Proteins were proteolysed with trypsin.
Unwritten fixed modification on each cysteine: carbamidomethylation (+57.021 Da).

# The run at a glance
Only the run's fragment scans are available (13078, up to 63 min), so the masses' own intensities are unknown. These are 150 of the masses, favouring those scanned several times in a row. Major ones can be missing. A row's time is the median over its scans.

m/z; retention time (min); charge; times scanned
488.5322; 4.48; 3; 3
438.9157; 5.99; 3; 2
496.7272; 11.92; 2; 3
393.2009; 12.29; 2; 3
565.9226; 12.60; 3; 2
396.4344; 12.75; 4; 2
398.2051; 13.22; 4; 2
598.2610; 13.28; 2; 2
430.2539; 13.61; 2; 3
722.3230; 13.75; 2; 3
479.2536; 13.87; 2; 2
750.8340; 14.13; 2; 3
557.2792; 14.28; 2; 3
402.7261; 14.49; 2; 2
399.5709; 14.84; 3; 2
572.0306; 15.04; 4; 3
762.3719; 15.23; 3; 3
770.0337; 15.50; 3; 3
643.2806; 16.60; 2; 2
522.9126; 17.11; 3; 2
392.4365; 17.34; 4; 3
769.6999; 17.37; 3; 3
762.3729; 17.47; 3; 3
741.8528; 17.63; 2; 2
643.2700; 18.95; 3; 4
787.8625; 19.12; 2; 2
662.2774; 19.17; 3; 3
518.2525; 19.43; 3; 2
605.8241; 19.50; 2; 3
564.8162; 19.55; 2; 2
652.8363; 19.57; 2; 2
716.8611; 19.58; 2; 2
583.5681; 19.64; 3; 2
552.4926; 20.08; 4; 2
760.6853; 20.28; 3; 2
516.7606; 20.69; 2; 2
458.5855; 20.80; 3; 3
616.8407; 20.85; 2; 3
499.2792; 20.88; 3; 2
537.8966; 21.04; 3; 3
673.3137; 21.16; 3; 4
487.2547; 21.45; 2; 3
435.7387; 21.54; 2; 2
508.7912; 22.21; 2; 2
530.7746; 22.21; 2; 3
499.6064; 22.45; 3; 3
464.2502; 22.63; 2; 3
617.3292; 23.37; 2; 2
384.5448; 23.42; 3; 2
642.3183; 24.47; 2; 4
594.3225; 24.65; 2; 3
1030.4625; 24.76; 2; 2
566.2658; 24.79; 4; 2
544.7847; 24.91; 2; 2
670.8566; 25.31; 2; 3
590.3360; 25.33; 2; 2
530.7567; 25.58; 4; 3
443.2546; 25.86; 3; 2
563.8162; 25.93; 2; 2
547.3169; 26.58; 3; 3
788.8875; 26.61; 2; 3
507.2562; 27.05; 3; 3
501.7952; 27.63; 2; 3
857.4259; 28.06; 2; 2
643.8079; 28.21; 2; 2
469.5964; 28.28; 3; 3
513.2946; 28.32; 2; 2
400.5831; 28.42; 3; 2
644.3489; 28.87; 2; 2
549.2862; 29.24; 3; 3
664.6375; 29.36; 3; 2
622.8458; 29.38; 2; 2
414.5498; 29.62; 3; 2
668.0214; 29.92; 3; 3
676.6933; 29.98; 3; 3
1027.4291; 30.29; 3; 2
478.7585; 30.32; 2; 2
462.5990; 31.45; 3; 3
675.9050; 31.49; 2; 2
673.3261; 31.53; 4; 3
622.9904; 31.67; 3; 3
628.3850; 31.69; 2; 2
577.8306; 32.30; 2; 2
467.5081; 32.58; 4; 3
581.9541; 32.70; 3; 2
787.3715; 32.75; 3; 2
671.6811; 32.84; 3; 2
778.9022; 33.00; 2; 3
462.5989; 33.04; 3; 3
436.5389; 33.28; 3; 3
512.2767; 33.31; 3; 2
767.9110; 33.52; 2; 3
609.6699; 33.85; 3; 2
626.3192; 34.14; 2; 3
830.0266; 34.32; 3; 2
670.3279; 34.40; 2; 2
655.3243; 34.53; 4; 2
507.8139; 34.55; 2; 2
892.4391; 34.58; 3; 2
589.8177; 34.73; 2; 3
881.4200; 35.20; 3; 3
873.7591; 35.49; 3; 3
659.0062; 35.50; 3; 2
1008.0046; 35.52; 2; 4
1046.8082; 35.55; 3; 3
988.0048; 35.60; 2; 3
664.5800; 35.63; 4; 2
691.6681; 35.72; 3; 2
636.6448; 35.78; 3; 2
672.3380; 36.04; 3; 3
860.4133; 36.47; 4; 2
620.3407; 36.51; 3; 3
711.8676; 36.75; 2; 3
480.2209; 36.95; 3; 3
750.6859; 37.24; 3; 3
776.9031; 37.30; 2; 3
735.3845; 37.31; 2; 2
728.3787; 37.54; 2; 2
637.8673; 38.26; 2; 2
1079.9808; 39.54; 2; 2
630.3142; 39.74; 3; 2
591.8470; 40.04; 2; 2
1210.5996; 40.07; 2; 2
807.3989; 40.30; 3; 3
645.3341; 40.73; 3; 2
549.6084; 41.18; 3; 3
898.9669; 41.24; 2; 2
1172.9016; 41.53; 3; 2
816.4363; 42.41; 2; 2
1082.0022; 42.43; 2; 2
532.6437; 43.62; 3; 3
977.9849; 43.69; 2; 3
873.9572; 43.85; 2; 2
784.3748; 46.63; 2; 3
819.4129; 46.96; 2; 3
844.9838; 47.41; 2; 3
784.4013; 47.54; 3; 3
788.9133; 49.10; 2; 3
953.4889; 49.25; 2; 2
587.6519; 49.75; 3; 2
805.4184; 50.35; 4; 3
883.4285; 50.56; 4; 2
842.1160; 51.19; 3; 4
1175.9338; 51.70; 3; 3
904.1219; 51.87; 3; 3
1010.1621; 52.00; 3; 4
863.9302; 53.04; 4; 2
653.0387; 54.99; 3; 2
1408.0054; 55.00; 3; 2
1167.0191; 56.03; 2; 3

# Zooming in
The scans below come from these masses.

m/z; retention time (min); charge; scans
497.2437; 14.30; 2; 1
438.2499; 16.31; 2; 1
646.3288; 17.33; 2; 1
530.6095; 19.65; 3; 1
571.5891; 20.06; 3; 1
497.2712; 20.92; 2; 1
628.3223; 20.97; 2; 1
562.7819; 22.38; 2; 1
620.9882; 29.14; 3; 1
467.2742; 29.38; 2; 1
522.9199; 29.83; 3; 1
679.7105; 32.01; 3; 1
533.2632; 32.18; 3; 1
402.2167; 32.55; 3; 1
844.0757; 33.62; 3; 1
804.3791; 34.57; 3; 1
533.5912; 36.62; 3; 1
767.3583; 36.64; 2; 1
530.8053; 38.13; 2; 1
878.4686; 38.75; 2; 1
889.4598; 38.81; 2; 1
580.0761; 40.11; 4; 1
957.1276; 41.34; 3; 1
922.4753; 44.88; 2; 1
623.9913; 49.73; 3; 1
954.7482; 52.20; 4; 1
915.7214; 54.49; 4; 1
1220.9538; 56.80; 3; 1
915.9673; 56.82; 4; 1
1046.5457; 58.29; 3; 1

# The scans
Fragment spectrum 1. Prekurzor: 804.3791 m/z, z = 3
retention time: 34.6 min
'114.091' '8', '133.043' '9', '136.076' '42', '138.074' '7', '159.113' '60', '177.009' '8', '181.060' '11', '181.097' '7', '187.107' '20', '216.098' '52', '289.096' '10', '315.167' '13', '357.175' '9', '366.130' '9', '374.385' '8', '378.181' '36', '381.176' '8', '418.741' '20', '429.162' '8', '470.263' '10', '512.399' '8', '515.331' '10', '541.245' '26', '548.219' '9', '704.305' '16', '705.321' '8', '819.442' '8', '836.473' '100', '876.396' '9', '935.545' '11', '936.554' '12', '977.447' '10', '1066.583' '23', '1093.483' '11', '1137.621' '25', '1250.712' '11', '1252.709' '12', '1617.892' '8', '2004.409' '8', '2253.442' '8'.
Identified fragments:
- 378.18: y3 +CAK
- 541.25: y4 +Y
- 704.31: y5 +Y
- 876.40: y7 +AT
- 977.45: y8 +T
- 216.10: b2 +SQ
- 315.17: b3 +V
- 133.04: imm. C(cam)
- 136.08: imm. Y
Top hit: SQVSLSLSSVTTEDTATYYCAK [0.90]; else SVDDYQECYLAMVPSHAVVAR via the M+1 peak [0.05]
The fragments do not clearly separate these candidates.
Likely interfering peptide: SVDNYQECYLAMVPSHAVVAR (3+), giving b2 187.11, y5 515.33, y8 836.47, y9 935.55, y10 1066.58, y11 1137.62, y12 1250.71

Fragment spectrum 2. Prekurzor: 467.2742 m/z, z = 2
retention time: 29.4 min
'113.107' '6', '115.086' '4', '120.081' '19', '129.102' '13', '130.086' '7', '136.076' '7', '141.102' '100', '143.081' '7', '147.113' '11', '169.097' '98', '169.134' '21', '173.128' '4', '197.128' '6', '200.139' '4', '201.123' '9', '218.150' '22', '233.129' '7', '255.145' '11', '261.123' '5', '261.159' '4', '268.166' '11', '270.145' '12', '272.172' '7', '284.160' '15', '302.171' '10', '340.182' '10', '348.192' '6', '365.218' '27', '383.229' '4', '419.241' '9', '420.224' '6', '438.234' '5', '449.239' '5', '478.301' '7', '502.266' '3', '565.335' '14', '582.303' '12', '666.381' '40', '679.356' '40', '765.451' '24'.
Identified fragments:
- 147.11: y1 +K
- 218.15: y2 +A
- 365.22: y3 +F
- 478.30: y4 +L
- 565.34: y5 +S
- 666.38: y6 +T
- 765.45: y7 +V
- 383.23: y7^2+
- 169.10: b2 +[Delta:H(2)C(2)]-AA
- 268.17: b3 +V
- 129.10: y1-18
- 130.09: y1-17
- 200.14: y2-18
- 201.12: y2-17
- 348.19: y3-17
- 438.23: b5-18
- 141.10: a2
- 261.16: internal LF
- 284.16: internal TSL-18
- 302.17: internal TSL
- 449.24: internal TSLF
- 120.08: imm. F
Top hit: [Delta:H(2)C(2)]-AAVTSLFAK [0.85]

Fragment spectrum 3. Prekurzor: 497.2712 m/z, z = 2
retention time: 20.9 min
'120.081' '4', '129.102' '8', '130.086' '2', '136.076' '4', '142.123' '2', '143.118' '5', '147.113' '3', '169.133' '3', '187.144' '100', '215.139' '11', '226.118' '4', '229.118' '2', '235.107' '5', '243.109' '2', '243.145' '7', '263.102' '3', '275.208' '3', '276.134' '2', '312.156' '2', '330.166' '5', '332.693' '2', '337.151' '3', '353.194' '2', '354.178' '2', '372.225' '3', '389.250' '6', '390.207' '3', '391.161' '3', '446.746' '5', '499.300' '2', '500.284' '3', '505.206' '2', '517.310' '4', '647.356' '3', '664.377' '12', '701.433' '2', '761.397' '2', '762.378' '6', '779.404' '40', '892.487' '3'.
Identified fragments:
- 147.11: y1 +K
- 275.21: y2 +K
- 389.25: y3 +N
- 517.31: y4 +Q
- 664.38: y5 +F
- 332.69: y5^2+
- 779.40: y6 +D
- 390.21: y6^2+
- 892.49: y7 +L
- 446.75: y7^2+
- 215.14: b2 +TL
- 330.17: b3 +D
- 129.10: y1-18
- 130.09: y1-17
- 372.23: y3-17
- 499.30: y4-18
- 500.28: y4-17
- 647.36: y5-17
- 761.40: y6-18
- 762.38: y6-17
- 312.16: b3-18
- 187.14: a2
- 229.12: internal LD
- 235.11: internal DF-28
- 243.11: internal QN
- 243.15: internal NK
- 263.10: internal DF
- 276.13: internal FQ
- 391.16: internal DFQ
- 505.21: internal DFQN
- 120.08: imm. F
Top hit: TLDFQNKK [0.99]

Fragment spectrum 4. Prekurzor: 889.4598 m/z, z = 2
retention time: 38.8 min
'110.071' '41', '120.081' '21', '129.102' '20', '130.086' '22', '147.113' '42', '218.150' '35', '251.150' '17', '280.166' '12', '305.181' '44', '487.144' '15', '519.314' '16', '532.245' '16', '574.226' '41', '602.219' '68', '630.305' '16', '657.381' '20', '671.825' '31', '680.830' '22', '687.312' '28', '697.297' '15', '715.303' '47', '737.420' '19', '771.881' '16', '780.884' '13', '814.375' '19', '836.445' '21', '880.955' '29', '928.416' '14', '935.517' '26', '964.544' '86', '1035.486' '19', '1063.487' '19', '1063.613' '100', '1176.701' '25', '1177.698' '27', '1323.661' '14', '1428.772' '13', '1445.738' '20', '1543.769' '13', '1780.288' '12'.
Identified fragments: none made
Top hit: none found

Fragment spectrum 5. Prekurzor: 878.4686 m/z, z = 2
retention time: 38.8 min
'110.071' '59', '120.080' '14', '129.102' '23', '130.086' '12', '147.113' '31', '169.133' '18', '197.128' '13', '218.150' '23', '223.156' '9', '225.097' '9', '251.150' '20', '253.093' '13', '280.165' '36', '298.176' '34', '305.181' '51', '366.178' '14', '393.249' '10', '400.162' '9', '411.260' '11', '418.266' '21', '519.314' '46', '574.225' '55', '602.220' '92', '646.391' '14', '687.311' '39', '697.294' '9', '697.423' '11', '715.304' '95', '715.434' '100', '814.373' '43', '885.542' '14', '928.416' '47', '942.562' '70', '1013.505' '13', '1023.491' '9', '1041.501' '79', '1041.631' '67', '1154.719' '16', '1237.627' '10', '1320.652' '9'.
Identified fragments:
- 147.11: y1 +K
- 218.15: y2 +A
- 305.18: y3 +S
- 418.27: y4 +L
- 519.31: y5 +T
- 715.43: y7 +PV
- 885.54: y9 +GI
- 942.56: y10 +G
- 1041.63: y11 +V
- 1154.72: y12 +L
- 646.39: y13^2+ +H
- 602.22: b5
- 715.30: b6 +L
- 814.37: b7 +V
- 928.42: b9 +GG
- 1041.50: b10 +I
- 1237.63: b12 +PV
- 129.10: y1-18
- 130.09: y1-17
- 697.42: y7-18
- 697.29: b6-18
- 1023.49: b10-18
- 1320.65: b13-18
- 574.23: a5
- 687.31: a6
- 1013.51: a10
- 169.13: internal PV-28
- 197.13: internal PV
- 223.16: internal HL-28
- 225.10: internal DH-28
- 251.15: internal HL
- 253.09: internal DH
- 280.17: internal PVT-18
- 298.18: internal PVT
- 366.18: internal DHL
- 400.16: internal FDH
- 411.26: internal IPVT
- 110.07: imm. H
- 120.08: imm. F
Top hit: DSFDHLVGGIPVTLSAK [0.99]

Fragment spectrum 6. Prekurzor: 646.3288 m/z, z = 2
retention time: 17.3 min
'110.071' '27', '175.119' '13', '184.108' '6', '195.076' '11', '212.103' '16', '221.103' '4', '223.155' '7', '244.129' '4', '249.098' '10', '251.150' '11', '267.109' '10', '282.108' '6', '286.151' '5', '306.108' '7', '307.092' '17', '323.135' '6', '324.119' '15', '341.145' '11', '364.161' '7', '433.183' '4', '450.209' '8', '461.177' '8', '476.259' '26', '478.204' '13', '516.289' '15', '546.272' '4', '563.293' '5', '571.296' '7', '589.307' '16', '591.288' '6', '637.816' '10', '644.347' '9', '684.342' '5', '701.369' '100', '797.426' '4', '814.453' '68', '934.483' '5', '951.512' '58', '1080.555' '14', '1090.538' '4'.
Identified fragments:
- 175.12: y1 +R
- 516.29: y5
- 644.35: y6 +Q
- 701.37: y7 +G
- 814.45: y8 +L
- 951.51: y9 +H
- 476.26: y9^2+
- 1080.56: y10 +E
- 589.31: y11^2+ +P
- 212.10: b2 +NP
- 341.15: b3 +E
- 478.20: b4 +H
- 591.29: b5 +L
- 286.15: y2-17
- 684.34: y7-17
- 797.43: y8-17
- 934.48: y9-17
- 195.08: b2-17
- 323.14: b3-18
- 324.12: b3-17
- 461.18: b4-17
- 184.11: a2
- 450.21: a4
- 563.29: a5
- 637.82: p-17^2+
- 223.16: internal HL-28
- 249.10: internal EH-18
- 251.15: internal HL
- 267.11: internal EH
- 364.16: internal PEH
- 110.07: imm. H
Top hit: NPEHLGQGGVQR [0.99]

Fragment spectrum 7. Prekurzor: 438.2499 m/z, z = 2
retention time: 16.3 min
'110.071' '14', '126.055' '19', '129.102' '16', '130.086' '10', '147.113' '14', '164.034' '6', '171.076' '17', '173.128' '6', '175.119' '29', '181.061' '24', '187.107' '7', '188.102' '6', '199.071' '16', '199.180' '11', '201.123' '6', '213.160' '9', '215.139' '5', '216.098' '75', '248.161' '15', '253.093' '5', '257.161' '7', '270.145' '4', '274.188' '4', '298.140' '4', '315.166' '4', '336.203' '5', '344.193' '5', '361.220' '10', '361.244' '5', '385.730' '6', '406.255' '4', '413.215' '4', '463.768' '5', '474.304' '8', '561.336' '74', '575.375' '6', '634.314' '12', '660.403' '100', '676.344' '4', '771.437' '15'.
Identified fragments:
- 175.12: y1 +R
- 274.19: y2 +V
- 361.22: y3 +S
- 474.30: y4 +L
- 561.34: y5 +S
- 660.40: y6 +V
- 216.10: b2 +SQ
- 315.17: b3 +V
- 257.16: y2-17
- 344.19: y3-17
- 771.44: y7-17
- 385.73: y7-18^2+
- 199.07: b2-17
- 298.14: b3-17
- 188.10: a2
- 173.13: internal SL-28
- 187.11: internal VS
- 201.12: internal SL
Top hit: SQVSLSVR [0.99]

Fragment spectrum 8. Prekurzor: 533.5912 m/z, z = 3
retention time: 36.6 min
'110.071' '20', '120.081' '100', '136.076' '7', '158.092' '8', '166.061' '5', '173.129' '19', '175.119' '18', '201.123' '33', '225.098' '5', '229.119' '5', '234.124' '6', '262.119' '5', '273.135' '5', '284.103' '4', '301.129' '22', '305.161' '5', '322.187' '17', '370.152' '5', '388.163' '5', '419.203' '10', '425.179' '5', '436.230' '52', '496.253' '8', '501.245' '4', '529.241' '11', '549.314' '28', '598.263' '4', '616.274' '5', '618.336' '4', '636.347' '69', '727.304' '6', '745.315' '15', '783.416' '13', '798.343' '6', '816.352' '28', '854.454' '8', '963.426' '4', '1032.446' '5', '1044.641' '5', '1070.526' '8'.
Identified fragments:
- 175.12: y1 +R
- 322.19: y2 +F
- 436.23: y3 +N
- 549.31: y4 +I
- 636.35: y5 +S
- 783.42: y6 +F
- 854.45: y7 +A
- 1070.53: y9 +SE
- 229.12: b2 +N[Deamidated]L
- 529.24: b4 +YH
- 616.27: b5 +S
- 745.32: b6 +E
- 816.35: b7 +A
- 963.43: b8 +F
- 158.09: y1-17
- 305.16: y2-17
- 419.20: y3-17
- 618.34: y5-18
- 598.26: b5-18
- 727.30: b6-18
- 798.34: b7-18
- 1032.45: b9-18
- 201.12: a2
- 501.25: a4
- 225.10: internal HS
- 234.12: internal NF-28
- 262.12: internal NF
- 273.14: internal YH-28
- 301.13: internal YH
- 370.15: internal YHS-18
- 388.16: internal YHS
- 425.18: internal HSEA
- 110.07: imm. H
- 120.08: imm. F
- 136.08: imm. Y
Top hit: N[Deamidated]LYHSEAFSINFR [0.98]

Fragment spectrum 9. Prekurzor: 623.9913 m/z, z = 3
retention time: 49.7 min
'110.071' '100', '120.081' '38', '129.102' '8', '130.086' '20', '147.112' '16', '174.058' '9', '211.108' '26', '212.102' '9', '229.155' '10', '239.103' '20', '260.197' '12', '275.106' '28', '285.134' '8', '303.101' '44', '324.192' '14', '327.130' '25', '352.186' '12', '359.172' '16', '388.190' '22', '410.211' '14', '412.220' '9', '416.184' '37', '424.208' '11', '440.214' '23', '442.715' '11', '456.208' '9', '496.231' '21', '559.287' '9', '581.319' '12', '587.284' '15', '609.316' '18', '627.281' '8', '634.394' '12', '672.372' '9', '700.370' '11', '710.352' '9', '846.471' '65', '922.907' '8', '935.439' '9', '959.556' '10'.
Identified fragments:
- 147.11: y1 +K
- 260.20: y2 +L
- 634.39: y5 +NLF
- 846.47: y7 +PD
- 959.56: y8 +I
- 174.06: b1 +[Delta:H(2)C(2)]-M[Oxidation]
- 303.10: b2 +E
- 416.18: b3 +L
- 627.28: b5 +PN
- 456.21: b7^2+ +FH
- 129.10: y1-18
- 130.09: y1-17
- 239.10: b2-64
- 352.19: b3-64
- 710.35: b6-64
- 275.11: a2
- 388.19: a3
- 212.10: internal PN
- 285.13: internal FH
- 327.13: internal PDN
- 359.17: internal PNF
- 440.21: internal IPDN
- 496.23: internal PNFH
- 587.28: internal PDNLF
- 609.32: internal PNFHI
- 700.37: internal PDNLFL
- 110.07: imm. H
- 120.08: imm. F
Top hit: [Delta:H(2)C(2)]-M[Oxidation]ELPNFHIPDNLFLK [0.90]

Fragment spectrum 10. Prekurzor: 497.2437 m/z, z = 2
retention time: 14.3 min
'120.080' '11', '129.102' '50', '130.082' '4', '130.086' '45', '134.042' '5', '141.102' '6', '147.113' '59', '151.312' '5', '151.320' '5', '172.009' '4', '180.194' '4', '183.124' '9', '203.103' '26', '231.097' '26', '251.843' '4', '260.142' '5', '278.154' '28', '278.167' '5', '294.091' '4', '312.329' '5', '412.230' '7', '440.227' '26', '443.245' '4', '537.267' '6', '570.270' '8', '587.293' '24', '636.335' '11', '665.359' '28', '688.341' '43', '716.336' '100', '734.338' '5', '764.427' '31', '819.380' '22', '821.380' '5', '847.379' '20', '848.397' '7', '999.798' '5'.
Identified fragments:
- 147.11: y1 +K
- 278.15: y2 +M
- 183.12: b1 +[Delta:H(2)C(2)]-R
- 440.23: b3 +QE
- 587.29: b4 +F
- 716.34: b5 +E
- 847.38: b6 +M
- 129.10: y1-18
- 130.09: y1-17
- 260.14: y2-18
- 570.27: b4-17
- 412.23: a3
- 688.34: a5
- 819.38: a6
- 120.08: imm. F
Top hit: [Delta:H(2)C(2)]-RQEFEMK [0.85]

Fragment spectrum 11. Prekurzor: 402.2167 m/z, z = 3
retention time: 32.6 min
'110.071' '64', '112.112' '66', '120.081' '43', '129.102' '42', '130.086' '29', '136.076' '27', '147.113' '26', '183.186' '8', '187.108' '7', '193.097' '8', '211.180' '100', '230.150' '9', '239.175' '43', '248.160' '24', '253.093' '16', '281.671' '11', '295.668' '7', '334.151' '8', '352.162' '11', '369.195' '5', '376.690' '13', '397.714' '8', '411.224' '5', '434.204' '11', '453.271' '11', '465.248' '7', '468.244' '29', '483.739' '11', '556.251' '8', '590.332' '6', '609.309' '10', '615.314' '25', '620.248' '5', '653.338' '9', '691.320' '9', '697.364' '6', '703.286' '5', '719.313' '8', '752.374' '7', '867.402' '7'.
Identified fragments: none made
Top hit: no confident match

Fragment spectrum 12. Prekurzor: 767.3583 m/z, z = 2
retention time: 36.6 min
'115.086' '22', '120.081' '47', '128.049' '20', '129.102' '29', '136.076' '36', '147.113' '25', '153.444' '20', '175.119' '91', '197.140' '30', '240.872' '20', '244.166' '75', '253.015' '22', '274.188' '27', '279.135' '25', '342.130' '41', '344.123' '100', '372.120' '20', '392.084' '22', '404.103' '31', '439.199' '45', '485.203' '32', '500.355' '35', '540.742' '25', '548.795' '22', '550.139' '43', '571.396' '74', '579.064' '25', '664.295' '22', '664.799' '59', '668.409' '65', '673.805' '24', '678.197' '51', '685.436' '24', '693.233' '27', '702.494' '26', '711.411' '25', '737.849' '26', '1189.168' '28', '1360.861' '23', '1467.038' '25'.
Identified fragments: none made
Top hit: no reliable match

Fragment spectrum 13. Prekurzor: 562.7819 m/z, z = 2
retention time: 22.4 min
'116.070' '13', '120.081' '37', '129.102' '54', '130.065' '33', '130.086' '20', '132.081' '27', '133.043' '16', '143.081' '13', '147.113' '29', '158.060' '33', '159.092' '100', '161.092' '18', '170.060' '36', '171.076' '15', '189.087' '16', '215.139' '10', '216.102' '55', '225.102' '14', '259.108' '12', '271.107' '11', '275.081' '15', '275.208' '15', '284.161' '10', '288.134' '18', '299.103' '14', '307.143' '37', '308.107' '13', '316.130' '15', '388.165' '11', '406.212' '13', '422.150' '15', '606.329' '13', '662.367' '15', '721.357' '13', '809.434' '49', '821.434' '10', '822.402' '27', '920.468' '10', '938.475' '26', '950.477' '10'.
Identified fragments:
- 147.11: y1 +K
- 275.21: y2 +K
- 662.37: y5 +CNL
- 809.43: y6 +F
- 938.48: y7 +E
- 316.13: b2 +WE
- 129.10: y1-18
- 130.09: y1-17
- 920.47: y7-18
- 288.13: a2
- 388.17: internal CNL
- 422.15: internal FCN
- 120.08: imm. F
- 133.04: imm. C(cam)
- 159.09: imm. W
Top hit: WEFCNLKK [0.99]

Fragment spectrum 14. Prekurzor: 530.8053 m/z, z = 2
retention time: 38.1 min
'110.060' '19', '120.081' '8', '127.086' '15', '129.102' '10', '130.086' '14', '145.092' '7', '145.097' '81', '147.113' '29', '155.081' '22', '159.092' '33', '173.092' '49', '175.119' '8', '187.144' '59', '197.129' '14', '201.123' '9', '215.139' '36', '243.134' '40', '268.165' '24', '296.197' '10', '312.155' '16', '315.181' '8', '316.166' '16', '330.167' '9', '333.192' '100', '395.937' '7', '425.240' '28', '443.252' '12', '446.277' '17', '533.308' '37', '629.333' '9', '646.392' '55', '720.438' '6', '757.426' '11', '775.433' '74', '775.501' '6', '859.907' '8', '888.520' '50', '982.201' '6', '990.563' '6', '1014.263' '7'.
Identified fragments:
- 147.11: y1 +K
- 333.19: y2 +W
- 446.28: y3 +L
- 533.31: y4 +S
- 646.39: y5 +L
- 775.43: y6 +E
- 888.52: y7 +L
- 173.09: b2 +AT
- 129.10: y1-18
- 130.09: y1-17
- 315.18: y2-18
- 316.17: y2-17
- 757.43: y6-18
- 155.08: b2-18
- 268.17: b3-18
- 145.10: a2
- 187.14: internal TL-28
- 197.13: internal TL-18
- 201.12: internal LS
- 215.14: internal TL
- 243.13: internal LE
- 312.16: internal ELS-18
- 330.17: internal ELS
- 443.25: internal LELS
- 159.09: imm. W
Top hit: ATLELSLWK [0.99]

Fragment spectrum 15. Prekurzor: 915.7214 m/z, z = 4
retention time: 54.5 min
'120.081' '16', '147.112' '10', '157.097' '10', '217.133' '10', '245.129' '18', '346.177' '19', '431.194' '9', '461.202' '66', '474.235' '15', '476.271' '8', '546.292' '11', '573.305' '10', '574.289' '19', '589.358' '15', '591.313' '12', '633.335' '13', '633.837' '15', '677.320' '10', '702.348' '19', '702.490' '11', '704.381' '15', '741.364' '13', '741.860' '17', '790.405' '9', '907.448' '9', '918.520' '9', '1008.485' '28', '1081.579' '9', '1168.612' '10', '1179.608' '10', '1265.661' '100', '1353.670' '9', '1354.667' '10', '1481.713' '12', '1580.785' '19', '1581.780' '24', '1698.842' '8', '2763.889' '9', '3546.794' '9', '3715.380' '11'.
Identified fragments:
- 147.11: y1 +K
- 476.27: y4 +SEI
- 589.36: y5 +L
- 704.38: y6 +D
- 918.52: y8 +TL
- 1081.58: y9 +Y
- 1168.61: y10 +S
- 1265.66: y11 +P
- 633.34: y11^2+
- 907.45: b8
- 1008.49: b9 +T
- 1353.67: b12 +PTF
- 677.32: b12^2+
- 1481.71: b13 +Q
- 741.36: b13^2+
- 1580.79: b14 +V
- 217.13: internal PF-28
- 245.13: internal PF
- 346.18: internal PTF
- 461.20: internal PFTD
- 474.24: internal PTFQ
- 573.31: internal PTFQV
- 574.29: internal PFTDL
- 702.35: internal PFTDLQ
- 120.08: imm. F
- 633.84: y11^2+ 13C
- 741.86: b13^2+ 13C
- 1354.67: b12 13C
- 1581.78: b14 13C
Top hit: NNQNSIHVTPTFQVPFTDLQIPSYTLDLSEIK [0.90]

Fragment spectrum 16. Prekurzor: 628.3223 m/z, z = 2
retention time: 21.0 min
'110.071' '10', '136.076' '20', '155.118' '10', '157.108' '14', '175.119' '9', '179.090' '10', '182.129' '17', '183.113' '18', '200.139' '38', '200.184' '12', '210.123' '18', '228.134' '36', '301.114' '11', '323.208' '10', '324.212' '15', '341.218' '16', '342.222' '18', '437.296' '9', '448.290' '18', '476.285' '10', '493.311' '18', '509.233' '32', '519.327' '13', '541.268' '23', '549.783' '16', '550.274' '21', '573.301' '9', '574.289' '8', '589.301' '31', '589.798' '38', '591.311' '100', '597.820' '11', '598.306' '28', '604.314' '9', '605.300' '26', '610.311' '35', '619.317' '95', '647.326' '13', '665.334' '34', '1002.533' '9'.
Identified fragments: none made
Top hit: no reliable match

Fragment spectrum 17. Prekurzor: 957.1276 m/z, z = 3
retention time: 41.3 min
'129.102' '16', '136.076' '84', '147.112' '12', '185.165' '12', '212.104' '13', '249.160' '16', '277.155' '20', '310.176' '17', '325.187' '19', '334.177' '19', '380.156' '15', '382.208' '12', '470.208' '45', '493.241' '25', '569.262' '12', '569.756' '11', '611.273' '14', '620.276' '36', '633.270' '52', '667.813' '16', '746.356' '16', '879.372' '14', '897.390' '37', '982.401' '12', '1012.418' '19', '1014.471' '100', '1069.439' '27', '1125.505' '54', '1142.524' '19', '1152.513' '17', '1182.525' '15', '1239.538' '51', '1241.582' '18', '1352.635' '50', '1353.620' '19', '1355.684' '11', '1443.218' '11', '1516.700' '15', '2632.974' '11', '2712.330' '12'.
Identified fragments:
- 147.11: y1 +K
- 310.18: y2 +Y
- 470.21: y3 +C
- 633.27: y4 +Y
- 746.36: y5 +L
- 1014.47: y8 +GPN
- 1142.52: y9 +Q
- 897.39: b9
- 1012.42: b10 +N[Deamidated]
- 1069.44: b11 +G
- 1182.53: b12 +L
- 1239.54: b13 +G
- 620.28: b13^2+
- 1352.64: b14 +L
- 129.10: y1-18
- 1125.51: y9-17
- 879.37: b9-18
- 611.27: b13-18^2+
- 667.81: b14-18^2+
- 1353.62: b25-17^2+
- 212.10: internal PN
- 249.16: internal LY-28
- 277.16: internal LY
- 325.19: internal PNL
- 334.18: internal GLY
- 382.21: internal VQGP
- 136.08: imm. Y
Top hit: SLGPHSCSAN[Deamidated]GLGLYLVQGPNLYCYK [0.95]

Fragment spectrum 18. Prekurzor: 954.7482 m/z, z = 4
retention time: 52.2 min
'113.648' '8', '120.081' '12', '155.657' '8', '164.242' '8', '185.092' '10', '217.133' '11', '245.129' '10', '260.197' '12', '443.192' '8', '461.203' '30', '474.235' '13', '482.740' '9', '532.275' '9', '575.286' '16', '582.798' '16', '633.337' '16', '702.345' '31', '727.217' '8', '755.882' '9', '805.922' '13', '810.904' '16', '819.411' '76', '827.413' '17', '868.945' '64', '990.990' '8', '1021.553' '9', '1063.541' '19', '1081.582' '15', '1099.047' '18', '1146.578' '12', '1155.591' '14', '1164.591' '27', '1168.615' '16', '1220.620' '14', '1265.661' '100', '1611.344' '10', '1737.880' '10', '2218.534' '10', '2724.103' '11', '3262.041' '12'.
Against scan 15, this peptide measures about 156.11 Da heavier. The peaks in common include scan 15's y9, y10, y11 and y11^2+. Moved by the same mass, divided by the ion's charge: that scan's b8 to 1063.54 (b9 here), b9 to 1164.59 (b10 here), b13^2+ to 819.41 (b14^2+ here).
Identified fragments:
- 260.20: y2 +IK
- 1081.58: y9
- 1168.62: y10 +S
- 1265.66: y11 +P
- 633.34: y11^2+
- 1220.62: y32^3+
- 827.41: b7
- 482.74: b8^2+ +H
- 1063.54: b9 +V
- 532.28: b9^2+
- 1164.59: b10 +T
- 582.80: b10^2+
- 819.41: b14^2+
- 868.95: b15^2+ +V
- 1099.05: b19^2+
- 1155.59: b20^2+ +L
- 1146.58: b10-18
- 810.90: b14-17^2+
- 185.09: internal PS
- 217.13: internal PF-28
- 245.13: internal PF
- 461.20: internal PFTD
- 474.24: internal PTFQ
- 702.35: internal PFTDLQ
- 120.08: imm. F
Top hit: RNNQNSIHVTPTFQVPFTDLQIPSYTLDLSEIK [0.90]

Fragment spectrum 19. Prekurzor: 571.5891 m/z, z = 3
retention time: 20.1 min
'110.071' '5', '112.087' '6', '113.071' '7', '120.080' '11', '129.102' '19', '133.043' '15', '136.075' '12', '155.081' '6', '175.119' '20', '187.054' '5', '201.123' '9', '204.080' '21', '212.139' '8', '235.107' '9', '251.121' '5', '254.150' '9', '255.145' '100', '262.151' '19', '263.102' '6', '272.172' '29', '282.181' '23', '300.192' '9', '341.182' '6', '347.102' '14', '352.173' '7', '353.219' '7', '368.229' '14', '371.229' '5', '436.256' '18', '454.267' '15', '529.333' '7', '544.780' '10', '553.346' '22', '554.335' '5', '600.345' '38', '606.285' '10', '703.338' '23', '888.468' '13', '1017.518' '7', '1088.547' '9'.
Identified fragments:
- 175.12: y1 +R
- 600.35: y5
- 888.47: y7 +CK
- 1017.52: y8 +E
- 1088.55: y9 +A
- 544.78: y9^2+
- 347.10: b3 +CAD
- 133.04: a1
- 204.08: a2
- 112.09: imm. R-17
- 120.08: imm. F
Top hit: CADFMAECKPQVTR [0.90]

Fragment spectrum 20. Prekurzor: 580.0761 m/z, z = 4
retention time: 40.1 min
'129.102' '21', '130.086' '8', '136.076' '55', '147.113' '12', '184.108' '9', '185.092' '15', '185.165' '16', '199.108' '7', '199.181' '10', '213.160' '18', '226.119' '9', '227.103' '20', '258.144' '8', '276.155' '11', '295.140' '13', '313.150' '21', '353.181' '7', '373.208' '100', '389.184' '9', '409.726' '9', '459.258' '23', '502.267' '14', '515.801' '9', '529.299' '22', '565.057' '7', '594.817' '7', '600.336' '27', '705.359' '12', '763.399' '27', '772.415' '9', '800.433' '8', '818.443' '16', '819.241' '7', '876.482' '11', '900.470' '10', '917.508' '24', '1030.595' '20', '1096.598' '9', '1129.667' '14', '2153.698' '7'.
Identified fragments:
- 147.11: y1 +K
- 276.16: y2 +E
- 373.21: y3 +P
- 529.30: y5 +GV
- 600.34: y6 +A
- 763.40: y7 +Y
- 876.48: y8 +L
- 594.82: y11^2+ +PSQ
- 705.36: b6
- 353.18: b6^2+
- 818.44: b7 +L
- 409.73: b7^2+
- 917.51: b8 +V
- 459.26: b8^2+
- 1030.60: b9 +L
- 515.80: b9^2+
- 1129.67: b10 +V
- 129.10: y1-18
- 130.09: y1-17
- 258.14: y2-18
- 199.11: b4-17^2+
- 800.43: b7-18
- 185.09: internal PS
- 185.17: internal LV-28
- 213.16: internal LV
- 226.12: internal PQ
- 227.10: internal PE
- 295.14: internal PSQ-18
- 313.15: internal PSQ
- 389.18: internal PQY
- 502.27: internal PQYL
- 136.08: imm. Y
Top hit: TSKPQYLVLVPSQLYAGVPEK [0.99]

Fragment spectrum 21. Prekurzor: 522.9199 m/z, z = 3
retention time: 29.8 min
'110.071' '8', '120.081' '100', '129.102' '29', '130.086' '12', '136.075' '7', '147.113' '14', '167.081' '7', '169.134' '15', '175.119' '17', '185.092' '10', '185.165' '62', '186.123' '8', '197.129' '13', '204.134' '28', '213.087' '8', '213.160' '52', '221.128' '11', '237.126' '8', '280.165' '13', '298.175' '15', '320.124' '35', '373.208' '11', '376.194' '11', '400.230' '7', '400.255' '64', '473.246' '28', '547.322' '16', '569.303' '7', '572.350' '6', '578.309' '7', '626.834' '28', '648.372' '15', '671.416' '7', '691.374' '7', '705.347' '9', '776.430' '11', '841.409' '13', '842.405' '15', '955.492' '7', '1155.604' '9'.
Identified fragments:
- 147.11: y1 +K
- 204.13: y2 +G
- 400.26: y4 +PV
- 547.32: y5 +F
- 648.37: y6 +T
- 776.43: y8 +GA
- 320.12: b3 +DGF
- 129.10: y1-18
- 130.09: y1-17
- 186.12: y2-18
- 120.08: imm. F
Top hit: DGFVQDEGATFPVGK [0.99]

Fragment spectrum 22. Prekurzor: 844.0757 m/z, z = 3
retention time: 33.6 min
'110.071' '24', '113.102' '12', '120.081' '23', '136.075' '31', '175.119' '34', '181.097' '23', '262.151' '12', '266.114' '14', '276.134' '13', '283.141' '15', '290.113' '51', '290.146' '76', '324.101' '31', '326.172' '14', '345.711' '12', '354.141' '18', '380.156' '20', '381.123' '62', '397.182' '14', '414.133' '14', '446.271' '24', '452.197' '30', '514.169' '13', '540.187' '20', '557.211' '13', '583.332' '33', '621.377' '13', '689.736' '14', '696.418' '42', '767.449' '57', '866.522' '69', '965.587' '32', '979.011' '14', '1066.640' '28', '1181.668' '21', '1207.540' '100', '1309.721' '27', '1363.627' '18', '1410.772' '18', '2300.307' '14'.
Identified fragments:
- 175.12: y1 +R
- 262.15: y2 +S
- 446.27: y4 +AL
- 583.33: y5 +H
- 696.42: y6 +L
- 767.45: y7 +A
- 866.52: y8 +V
- 965.59: y9 +V
- 1066.64: y10 +T
- 1181.67: y11 +D
- 1309.72: y12 +Q
- 1410.77: y13 +T
- 283.14: b2 +[Delta:H(2)C(2)]-QQ
- 397.18: b3 +N
- 557.21: b4 +C
- 266.11: b2-17
- 380.16: b3-17
- 540.19: b4-17
- 110.07: imm. H
- 120.08: imm. F
Top hit: [Delta:H(2)C(2)]-QQNCQGGFSSTQDTVVALHALSR [0.85]

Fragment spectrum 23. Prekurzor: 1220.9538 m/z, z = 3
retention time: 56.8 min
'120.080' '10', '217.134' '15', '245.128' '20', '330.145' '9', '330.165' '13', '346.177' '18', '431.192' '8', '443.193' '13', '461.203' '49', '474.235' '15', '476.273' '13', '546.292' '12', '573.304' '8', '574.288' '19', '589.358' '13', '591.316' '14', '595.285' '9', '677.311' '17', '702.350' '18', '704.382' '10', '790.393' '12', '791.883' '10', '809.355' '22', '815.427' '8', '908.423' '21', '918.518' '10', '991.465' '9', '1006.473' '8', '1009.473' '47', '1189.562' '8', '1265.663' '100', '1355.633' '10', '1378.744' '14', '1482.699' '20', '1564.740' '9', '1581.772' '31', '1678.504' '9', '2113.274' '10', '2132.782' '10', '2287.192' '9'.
Identified fragments:
- 476.27: y4
- 589.36: y5 +L
- 704.38: y6 +D
- 918.52: y8 +TL
- 1265.66: y11 +PSY
- 1378.74: y12 +I
- 809.36: b7
- 908.42: b8 +V
- 1009.47: b9 +T
- 1482.70: b13
- 1581.77: b14 +V
- 991.47: b9-18
- 1189.56: b11-18
- 595.29: b11-18^2+
- 1564.74: b14-17
- 330.15: a3
- 217.13: internal PF-28
- 245.13: internal PF
- 330.17: internal TDL
- 346.18: internal PTF
- 461.20: internal PFTD
- 474.24: internal PTFQ
- 573.30: internal PTFQV
- 574.29: internal PFTDL
- 677.31: internal PSYTLD
- 702.35: internal PFTDLQ
- 120.08: imm. F
Top hit: NN[Deamidated]QNSIHVTPTFQVPFTDLQIPSYTLDLSEIK [0.35]; else N[Deamidated]NQNSIHVTPTFQVPFTDLQIPSYTLDLSEIK [0.30]; else NNQN[Deamidated]SIHVTPTFQVPFTDLQIPSYTLDLSEIK [0.20]
Localization is not certain.

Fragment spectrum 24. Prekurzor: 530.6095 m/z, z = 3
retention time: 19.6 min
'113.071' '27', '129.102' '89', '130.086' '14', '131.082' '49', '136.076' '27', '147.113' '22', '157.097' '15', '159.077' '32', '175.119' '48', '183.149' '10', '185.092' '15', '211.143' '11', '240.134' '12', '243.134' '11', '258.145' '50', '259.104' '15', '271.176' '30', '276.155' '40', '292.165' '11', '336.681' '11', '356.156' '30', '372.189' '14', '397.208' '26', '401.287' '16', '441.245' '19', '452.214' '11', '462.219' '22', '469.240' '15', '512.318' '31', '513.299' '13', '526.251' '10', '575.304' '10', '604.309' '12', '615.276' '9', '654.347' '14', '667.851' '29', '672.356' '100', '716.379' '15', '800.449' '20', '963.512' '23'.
Identified fragments:
- 147.11: y1 +K
- 276.16: y2 +E
- 462.22: y4 +AD
- 575.30: y5 +L
- 672.36: y6 +P
- 336.68: y6^2+
- 800.45: y7 +K
- 963.51: y8 +Y
- 667.85: y12^2+
- 716.38: y13^2+ +P
- 159.08: b2 +GT
- 129.10: y1-18
- 130.09: y1-17
- 258.15: y2-18
- 654.35: y6-18
- 131.08: a2
- 157.10: internal PS-28
- 183.15: internal PL-28
- 185.09: internal PS
- 211.14: internal PL
- 259.10: internal SGN
- 292.17: internal YK
- 356.16: internal PSGN
- 372.19: internal SGNL
- 397.21: internal PLAD
- 469.24: internal PSGNL
- 526.25: internal PLADE
- 136.08: imm. Y
Top hit: GTPSGNLYKPLADEK [0.99]

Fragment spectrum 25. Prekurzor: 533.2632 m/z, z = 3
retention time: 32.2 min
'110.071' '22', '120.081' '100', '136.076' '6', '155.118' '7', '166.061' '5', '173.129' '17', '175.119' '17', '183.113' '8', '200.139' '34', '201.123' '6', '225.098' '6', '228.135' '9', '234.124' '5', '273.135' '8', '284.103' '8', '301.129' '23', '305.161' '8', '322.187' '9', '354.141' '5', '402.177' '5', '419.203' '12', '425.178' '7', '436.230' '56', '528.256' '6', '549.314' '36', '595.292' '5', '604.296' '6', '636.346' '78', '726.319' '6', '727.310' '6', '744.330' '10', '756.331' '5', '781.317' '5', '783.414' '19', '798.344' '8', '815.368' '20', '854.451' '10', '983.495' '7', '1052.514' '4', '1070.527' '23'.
Relative to scan 8, the neutral mass is about 0.98 Da lighter. The peaks in common include that scan's y1, y2, y3, y4, y5, y6, y7 and y9. Shifted by that mass: that scan's b2 to 228.14, b4 to 528.26, b6 to 744.33, b7 to 815.37.
Identified fragments:
- 175.12: y1 +R
- 322.19: y2 +F
- 436.23: y3 +N
- 549.31: y4 +I
- 636.35: y5 +S
- 783.41: y6 +F
- 854.45: y7 +A
- 983.50: y8 +E
- 1070.53: y9 +S
- 604.30: y10^2+ +H
- 228.14: b2 +NL
- 528.26: b4 +YH
- 744.33: b6 +SE
- 815.37: b7 +A
- 305.16: y2-17
- 419.20: y3-17
- 1052.51: y9-18
- 595.29: y10-18^2+
- 726.32: b6-18
- 727.31: b6-17
- 798.34: b7-17
- 200.14: a2
- 173.13: internal SI-28
- 183.11: internal SI-18
- 201.12: internal SI
- 225.10: internal HS
- 273.14: internal YH-28
- 301.13: internal YH
- 354.14: internal HSE
- 425.18: internal HSEA
- 110.07: imm. H
- 120.08: imm. F
- 136.08: imm. Y
Top hit: NLYHSEAFSINFR [0.99]

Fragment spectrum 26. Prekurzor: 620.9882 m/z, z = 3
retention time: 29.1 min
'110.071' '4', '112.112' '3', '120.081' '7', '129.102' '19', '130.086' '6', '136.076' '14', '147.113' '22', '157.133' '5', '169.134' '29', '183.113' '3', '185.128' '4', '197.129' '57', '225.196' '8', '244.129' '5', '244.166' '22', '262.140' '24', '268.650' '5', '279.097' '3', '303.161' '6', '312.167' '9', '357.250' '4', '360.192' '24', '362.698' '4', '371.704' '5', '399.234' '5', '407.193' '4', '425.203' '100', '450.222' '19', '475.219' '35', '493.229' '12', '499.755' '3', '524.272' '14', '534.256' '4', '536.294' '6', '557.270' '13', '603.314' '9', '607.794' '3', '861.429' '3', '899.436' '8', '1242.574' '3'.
Identified fragments:
- 147.11: y1 +K
- 244.17: y2 +P
- 357.25: y3 +L
- 399.23: b3 +RIE
- 536.29: b4 +H
- 268.65: b4^2+
- 312.17: b5^2+ +S
- 899.44: b7 +FE
- 450.22: b7^2+
- 499.76: b8^2+ +V
- 557.27: b9^2+ +D
- 1242.57: b10 +E
- 129.10: y1-18
- 130.09: y1-17
- 303.16: b5-18^2+
- 110.07: imm. H
- 120.08: imm. F
- 136.08: imm. Y
Top hit: RIEHSFEVDEYVLPK [0.99]

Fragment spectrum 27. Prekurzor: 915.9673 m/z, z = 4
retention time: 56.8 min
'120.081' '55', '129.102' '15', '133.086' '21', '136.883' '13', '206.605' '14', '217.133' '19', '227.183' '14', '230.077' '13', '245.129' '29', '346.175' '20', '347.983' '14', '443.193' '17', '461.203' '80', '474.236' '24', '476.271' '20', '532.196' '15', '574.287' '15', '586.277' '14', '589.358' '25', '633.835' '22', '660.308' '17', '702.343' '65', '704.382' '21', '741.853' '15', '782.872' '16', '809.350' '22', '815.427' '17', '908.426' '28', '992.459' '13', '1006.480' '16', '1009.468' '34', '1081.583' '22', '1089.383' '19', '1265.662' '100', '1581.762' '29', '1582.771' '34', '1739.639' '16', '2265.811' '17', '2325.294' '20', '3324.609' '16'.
Against scan 15, the neutral mass is about 0.98 Da heavier. The peaks in common include scan 15's y4, y5, y6, y9 and y11. Moved by the same mass, divided by the ion's charge: scan 15's b8 to 908.43, b9 to 1009.47, b13^2+ to 741.85, b14 to 1581.76.
Identified fragments:
- 476.27: y4
- 589.36: y5 +L
- 704.38: y6 +D
- 1081.58: y9 +YTL
- 1265.66: y11 +PS
- 230.08: b2 +NN[Deamidated]
- 809.35: b7
- 908.43: b8 +V
- 1009.47: b9 +T
- 741.85: b13^2+
- 1581.76: b14 +V
- 129.10: y1-18
- 782.87: b14-17^2+
- 217.13: internal PF-28
- 245.13: internal PF
- 346.18: internal PTF
- 461.20: internal PFTD
- 474.24: internal PTFQ
- 574.29: internal PFTDL
- 702.34: internal PFTDLQ
- 120.08: imm. F
- 1582.77: b14 13C
Top hit: NN[Deamidated]QNSIHVTPTFQVPFTDLQIPSYTLDLSEIK [0.50]; else N[Deamidated]NQNSIHVTPTFQVPFTDLQIPSYTLDLSEIK [0.35]
Localization is not certain.

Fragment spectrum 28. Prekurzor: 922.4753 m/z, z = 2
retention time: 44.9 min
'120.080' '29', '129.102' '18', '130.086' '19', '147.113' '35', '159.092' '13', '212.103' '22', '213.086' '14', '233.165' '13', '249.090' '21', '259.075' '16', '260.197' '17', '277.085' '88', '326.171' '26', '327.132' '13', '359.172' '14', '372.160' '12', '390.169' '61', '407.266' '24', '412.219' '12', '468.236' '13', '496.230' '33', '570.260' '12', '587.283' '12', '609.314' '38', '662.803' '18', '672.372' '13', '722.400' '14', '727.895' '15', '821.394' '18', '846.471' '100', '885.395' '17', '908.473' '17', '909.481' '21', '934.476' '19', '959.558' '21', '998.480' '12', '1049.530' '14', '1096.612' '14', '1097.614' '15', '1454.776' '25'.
Relative to scan 9, the neutral mass is about 26.02 Da lighter. Shared peaks include that scan's y1, y2, y7 and y8. Shifted by that mass: scan 9's b2 to 277.09, b3 to 390.17.
Identified fragments:
- 147.11: y1 +K
- 260.20: y2 +L
- 407.27: y3 +F
- 846.47: y7
- 959.56: y8 +I
- 1096.61: y9 +H
- 1454.78: y12 +PNF
- 727.90: y12^2+
- 277.09: b2 +M[Oxidation]E
- 390.17: b3 +L
- 885.40: b7
- 998.48: b8 +I
- 662.80: b11^2+ +PDN
- 129.10: y1-18
- 130.09: y1-17
- 213.09: b2-64
- 259.08: b2-18
- 326.17: b3-64
- 372.16: b3-18
- 821.39: b7-64
- 934.48: b8-64
- 249.09: a2
- 212.10: internal PN
- 327.13: internal PDN
- 359.17: internal PNF
- 496.23: internal PNFH
- 587.28: internal PDNLF
- 609.31: internal PNFHI
- 120.08: imm. F
- 1097.61: y9 13C
Top hit: M[Oxidation]ELPNFHIPDNLFLK [0.99]

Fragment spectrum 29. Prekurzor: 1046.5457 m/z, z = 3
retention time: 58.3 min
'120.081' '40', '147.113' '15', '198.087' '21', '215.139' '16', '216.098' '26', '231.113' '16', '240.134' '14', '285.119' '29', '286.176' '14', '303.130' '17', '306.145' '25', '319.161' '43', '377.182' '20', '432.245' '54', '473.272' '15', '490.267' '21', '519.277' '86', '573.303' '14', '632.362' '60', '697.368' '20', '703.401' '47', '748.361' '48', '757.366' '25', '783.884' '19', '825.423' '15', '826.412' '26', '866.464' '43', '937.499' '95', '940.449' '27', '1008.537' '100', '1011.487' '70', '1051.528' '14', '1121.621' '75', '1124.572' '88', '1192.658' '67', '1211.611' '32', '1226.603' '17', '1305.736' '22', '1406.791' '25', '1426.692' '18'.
Identified fragments:
- 147.11: y1 +K
- 319.16: y3 +GD
- 432.25: y4 +L
- 519.28: y5 +S
- 632.36: y6 +L
- 703.40: y7 +A
- 866.46: y8 +Y
- 937.50: y9 +A
- 1008.54: y10 +A
- 1121.62: y11 +I
- 1192.66: y12 +A
- 1305.74: y13 +L
- 1406.79: y14 +T
- 697.37: b6
- 826.41: b7 +E
- 940.45: b8 +N
- 1011.49: b9 +A
- 1124.57: b10 +L
- 1211.61: b11 +S
- 1426.69: b13 +SQ
- 757.37: b14^2+ +S
- 748.36: b14-18^2+
- 783.88: b15-18^2+
- 198.09: internal SQ-18
- 215.14: internal TL
- 216.10: internal SQ
- 285.12: internal SSQ-18
- 286.18: internal TLA
- 303.13: internal SSQ
- 306.15: internal SAF
- 377.18: internal AAYA
- 120.08: imm. F
Top hit: ADIFLHENALSSQSAFTLAIAAYALSLGDK [0.99]

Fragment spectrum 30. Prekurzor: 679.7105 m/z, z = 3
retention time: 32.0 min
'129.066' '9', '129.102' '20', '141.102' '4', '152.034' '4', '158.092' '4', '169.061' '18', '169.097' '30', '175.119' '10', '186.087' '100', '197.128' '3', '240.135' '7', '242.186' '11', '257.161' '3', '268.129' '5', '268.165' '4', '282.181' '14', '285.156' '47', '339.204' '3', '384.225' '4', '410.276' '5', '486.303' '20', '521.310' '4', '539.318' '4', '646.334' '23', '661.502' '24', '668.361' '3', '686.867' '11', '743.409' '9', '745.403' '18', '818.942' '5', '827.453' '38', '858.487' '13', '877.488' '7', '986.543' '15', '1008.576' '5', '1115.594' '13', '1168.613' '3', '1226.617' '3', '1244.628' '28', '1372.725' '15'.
Identified fragments:
- 175.12: y1 +R
- 486.30: y4 +PIT
- 646.33: y5 +C
- 745.40: y6 +V
- 858.49: y7 +L
- 986.54: y8 +Q
- 1115.59: y9 +E
- 1244.63: y10 +E
- 1372.73: y11 +K
- 686.87: y11^2+
- 743.41: y12^2+ +L
- 827.45: y14^2+ +PA
- 186.09: b2 +GQ
- 285.16: b3 +V
- 384.23: b4 +V
- 1226.62: y10-18
- 818.94: y14-17^2+
- 169.06: b2-17
- 268.13: b3-17
- 158.09: a2
- 257.16: a3
- 141.10: internal PA-28
- 169.10: internal PA
- 197.13: internal VP
- 242.19: internal LK
- 268.17: internal VPA
- 282.18: internal PAL
- 410.28: internal PALK
- 539.32: internal PALKE
- 668.36: internal PALKEE
Top hit: GQVVPALKEEQLVCPITR [0.99]

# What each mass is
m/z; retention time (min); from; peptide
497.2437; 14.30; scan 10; [Delta:H(2)C(2)]-RQEFEMK
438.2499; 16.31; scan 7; SQVSLSVR
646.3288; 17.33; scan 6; NPEHLGQGGVQR
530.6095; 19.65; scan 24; GTPSGNLYKPLADEK
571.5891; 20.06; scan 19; CADFMAECKPQVTR
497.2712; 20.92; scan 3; TLDFQNKK
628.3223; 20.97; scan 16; unknown
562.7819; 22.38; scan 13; WEFCNLKK
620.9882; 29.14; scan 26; RIEHSFEVDEYVLPK
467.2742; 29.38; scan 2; [Delta:H(2)C(2)]-AAVTSLFAK
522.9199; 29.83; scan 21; DGFVQDEGATFPVGK
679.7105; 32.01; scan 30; GQVVPALKEEQLVCPITR
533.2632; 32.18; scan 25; NLYHSEAFSINFR
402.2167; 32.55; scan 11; unknown
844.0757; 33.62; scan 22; [Delta:H(2)C(2)]-QQNCQGGFSSTQDTVVALHALSR
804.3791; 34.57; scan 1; SQVSLSLSSVTTEDTATYYCAK
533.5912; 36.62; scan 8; N[Deamidated]LYHSEAFSINFR
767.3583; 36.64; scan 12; unknown
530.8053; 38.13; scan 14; ATLELSLWK
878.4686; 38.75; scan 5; DSFDHLVGGIPVTLSAK
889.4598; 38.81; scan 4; unknown
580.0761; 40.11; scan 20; TSKPQYLVLVPSQLYAGVPEK
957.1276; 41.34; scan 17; SLGPHSCSAN[Deamidated]GLGLYLVQGPNLYCYK
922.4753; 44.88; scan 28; M[Oxidation]ELPNFHIPDNLFLK
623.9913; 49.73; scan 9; [Delta:H(2)C(2)]-M[Oxidation]ELPNFHIPDNLFLK
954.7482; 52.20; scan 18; RNNQNSIHVTPTFQVPFTDLQIPSYTLDLSEIK
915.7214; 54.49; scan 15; NNQNSIHVTPTFQVPFTDLQIPSYTLDLSEIK
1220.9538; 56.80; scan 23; NN[Deamidated]QNSIHVTPTFQVPFTDLQIPSYTLDLSEIK (site uncertain)
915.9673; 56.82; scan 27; NN[Deamidated]QNSIHVTPTFQVPFTDLQIPSYTLDLSEIK (site uncertain)
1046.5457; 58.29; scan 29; ADIFLHENALSSQSAFTLAIAAYALSLGDK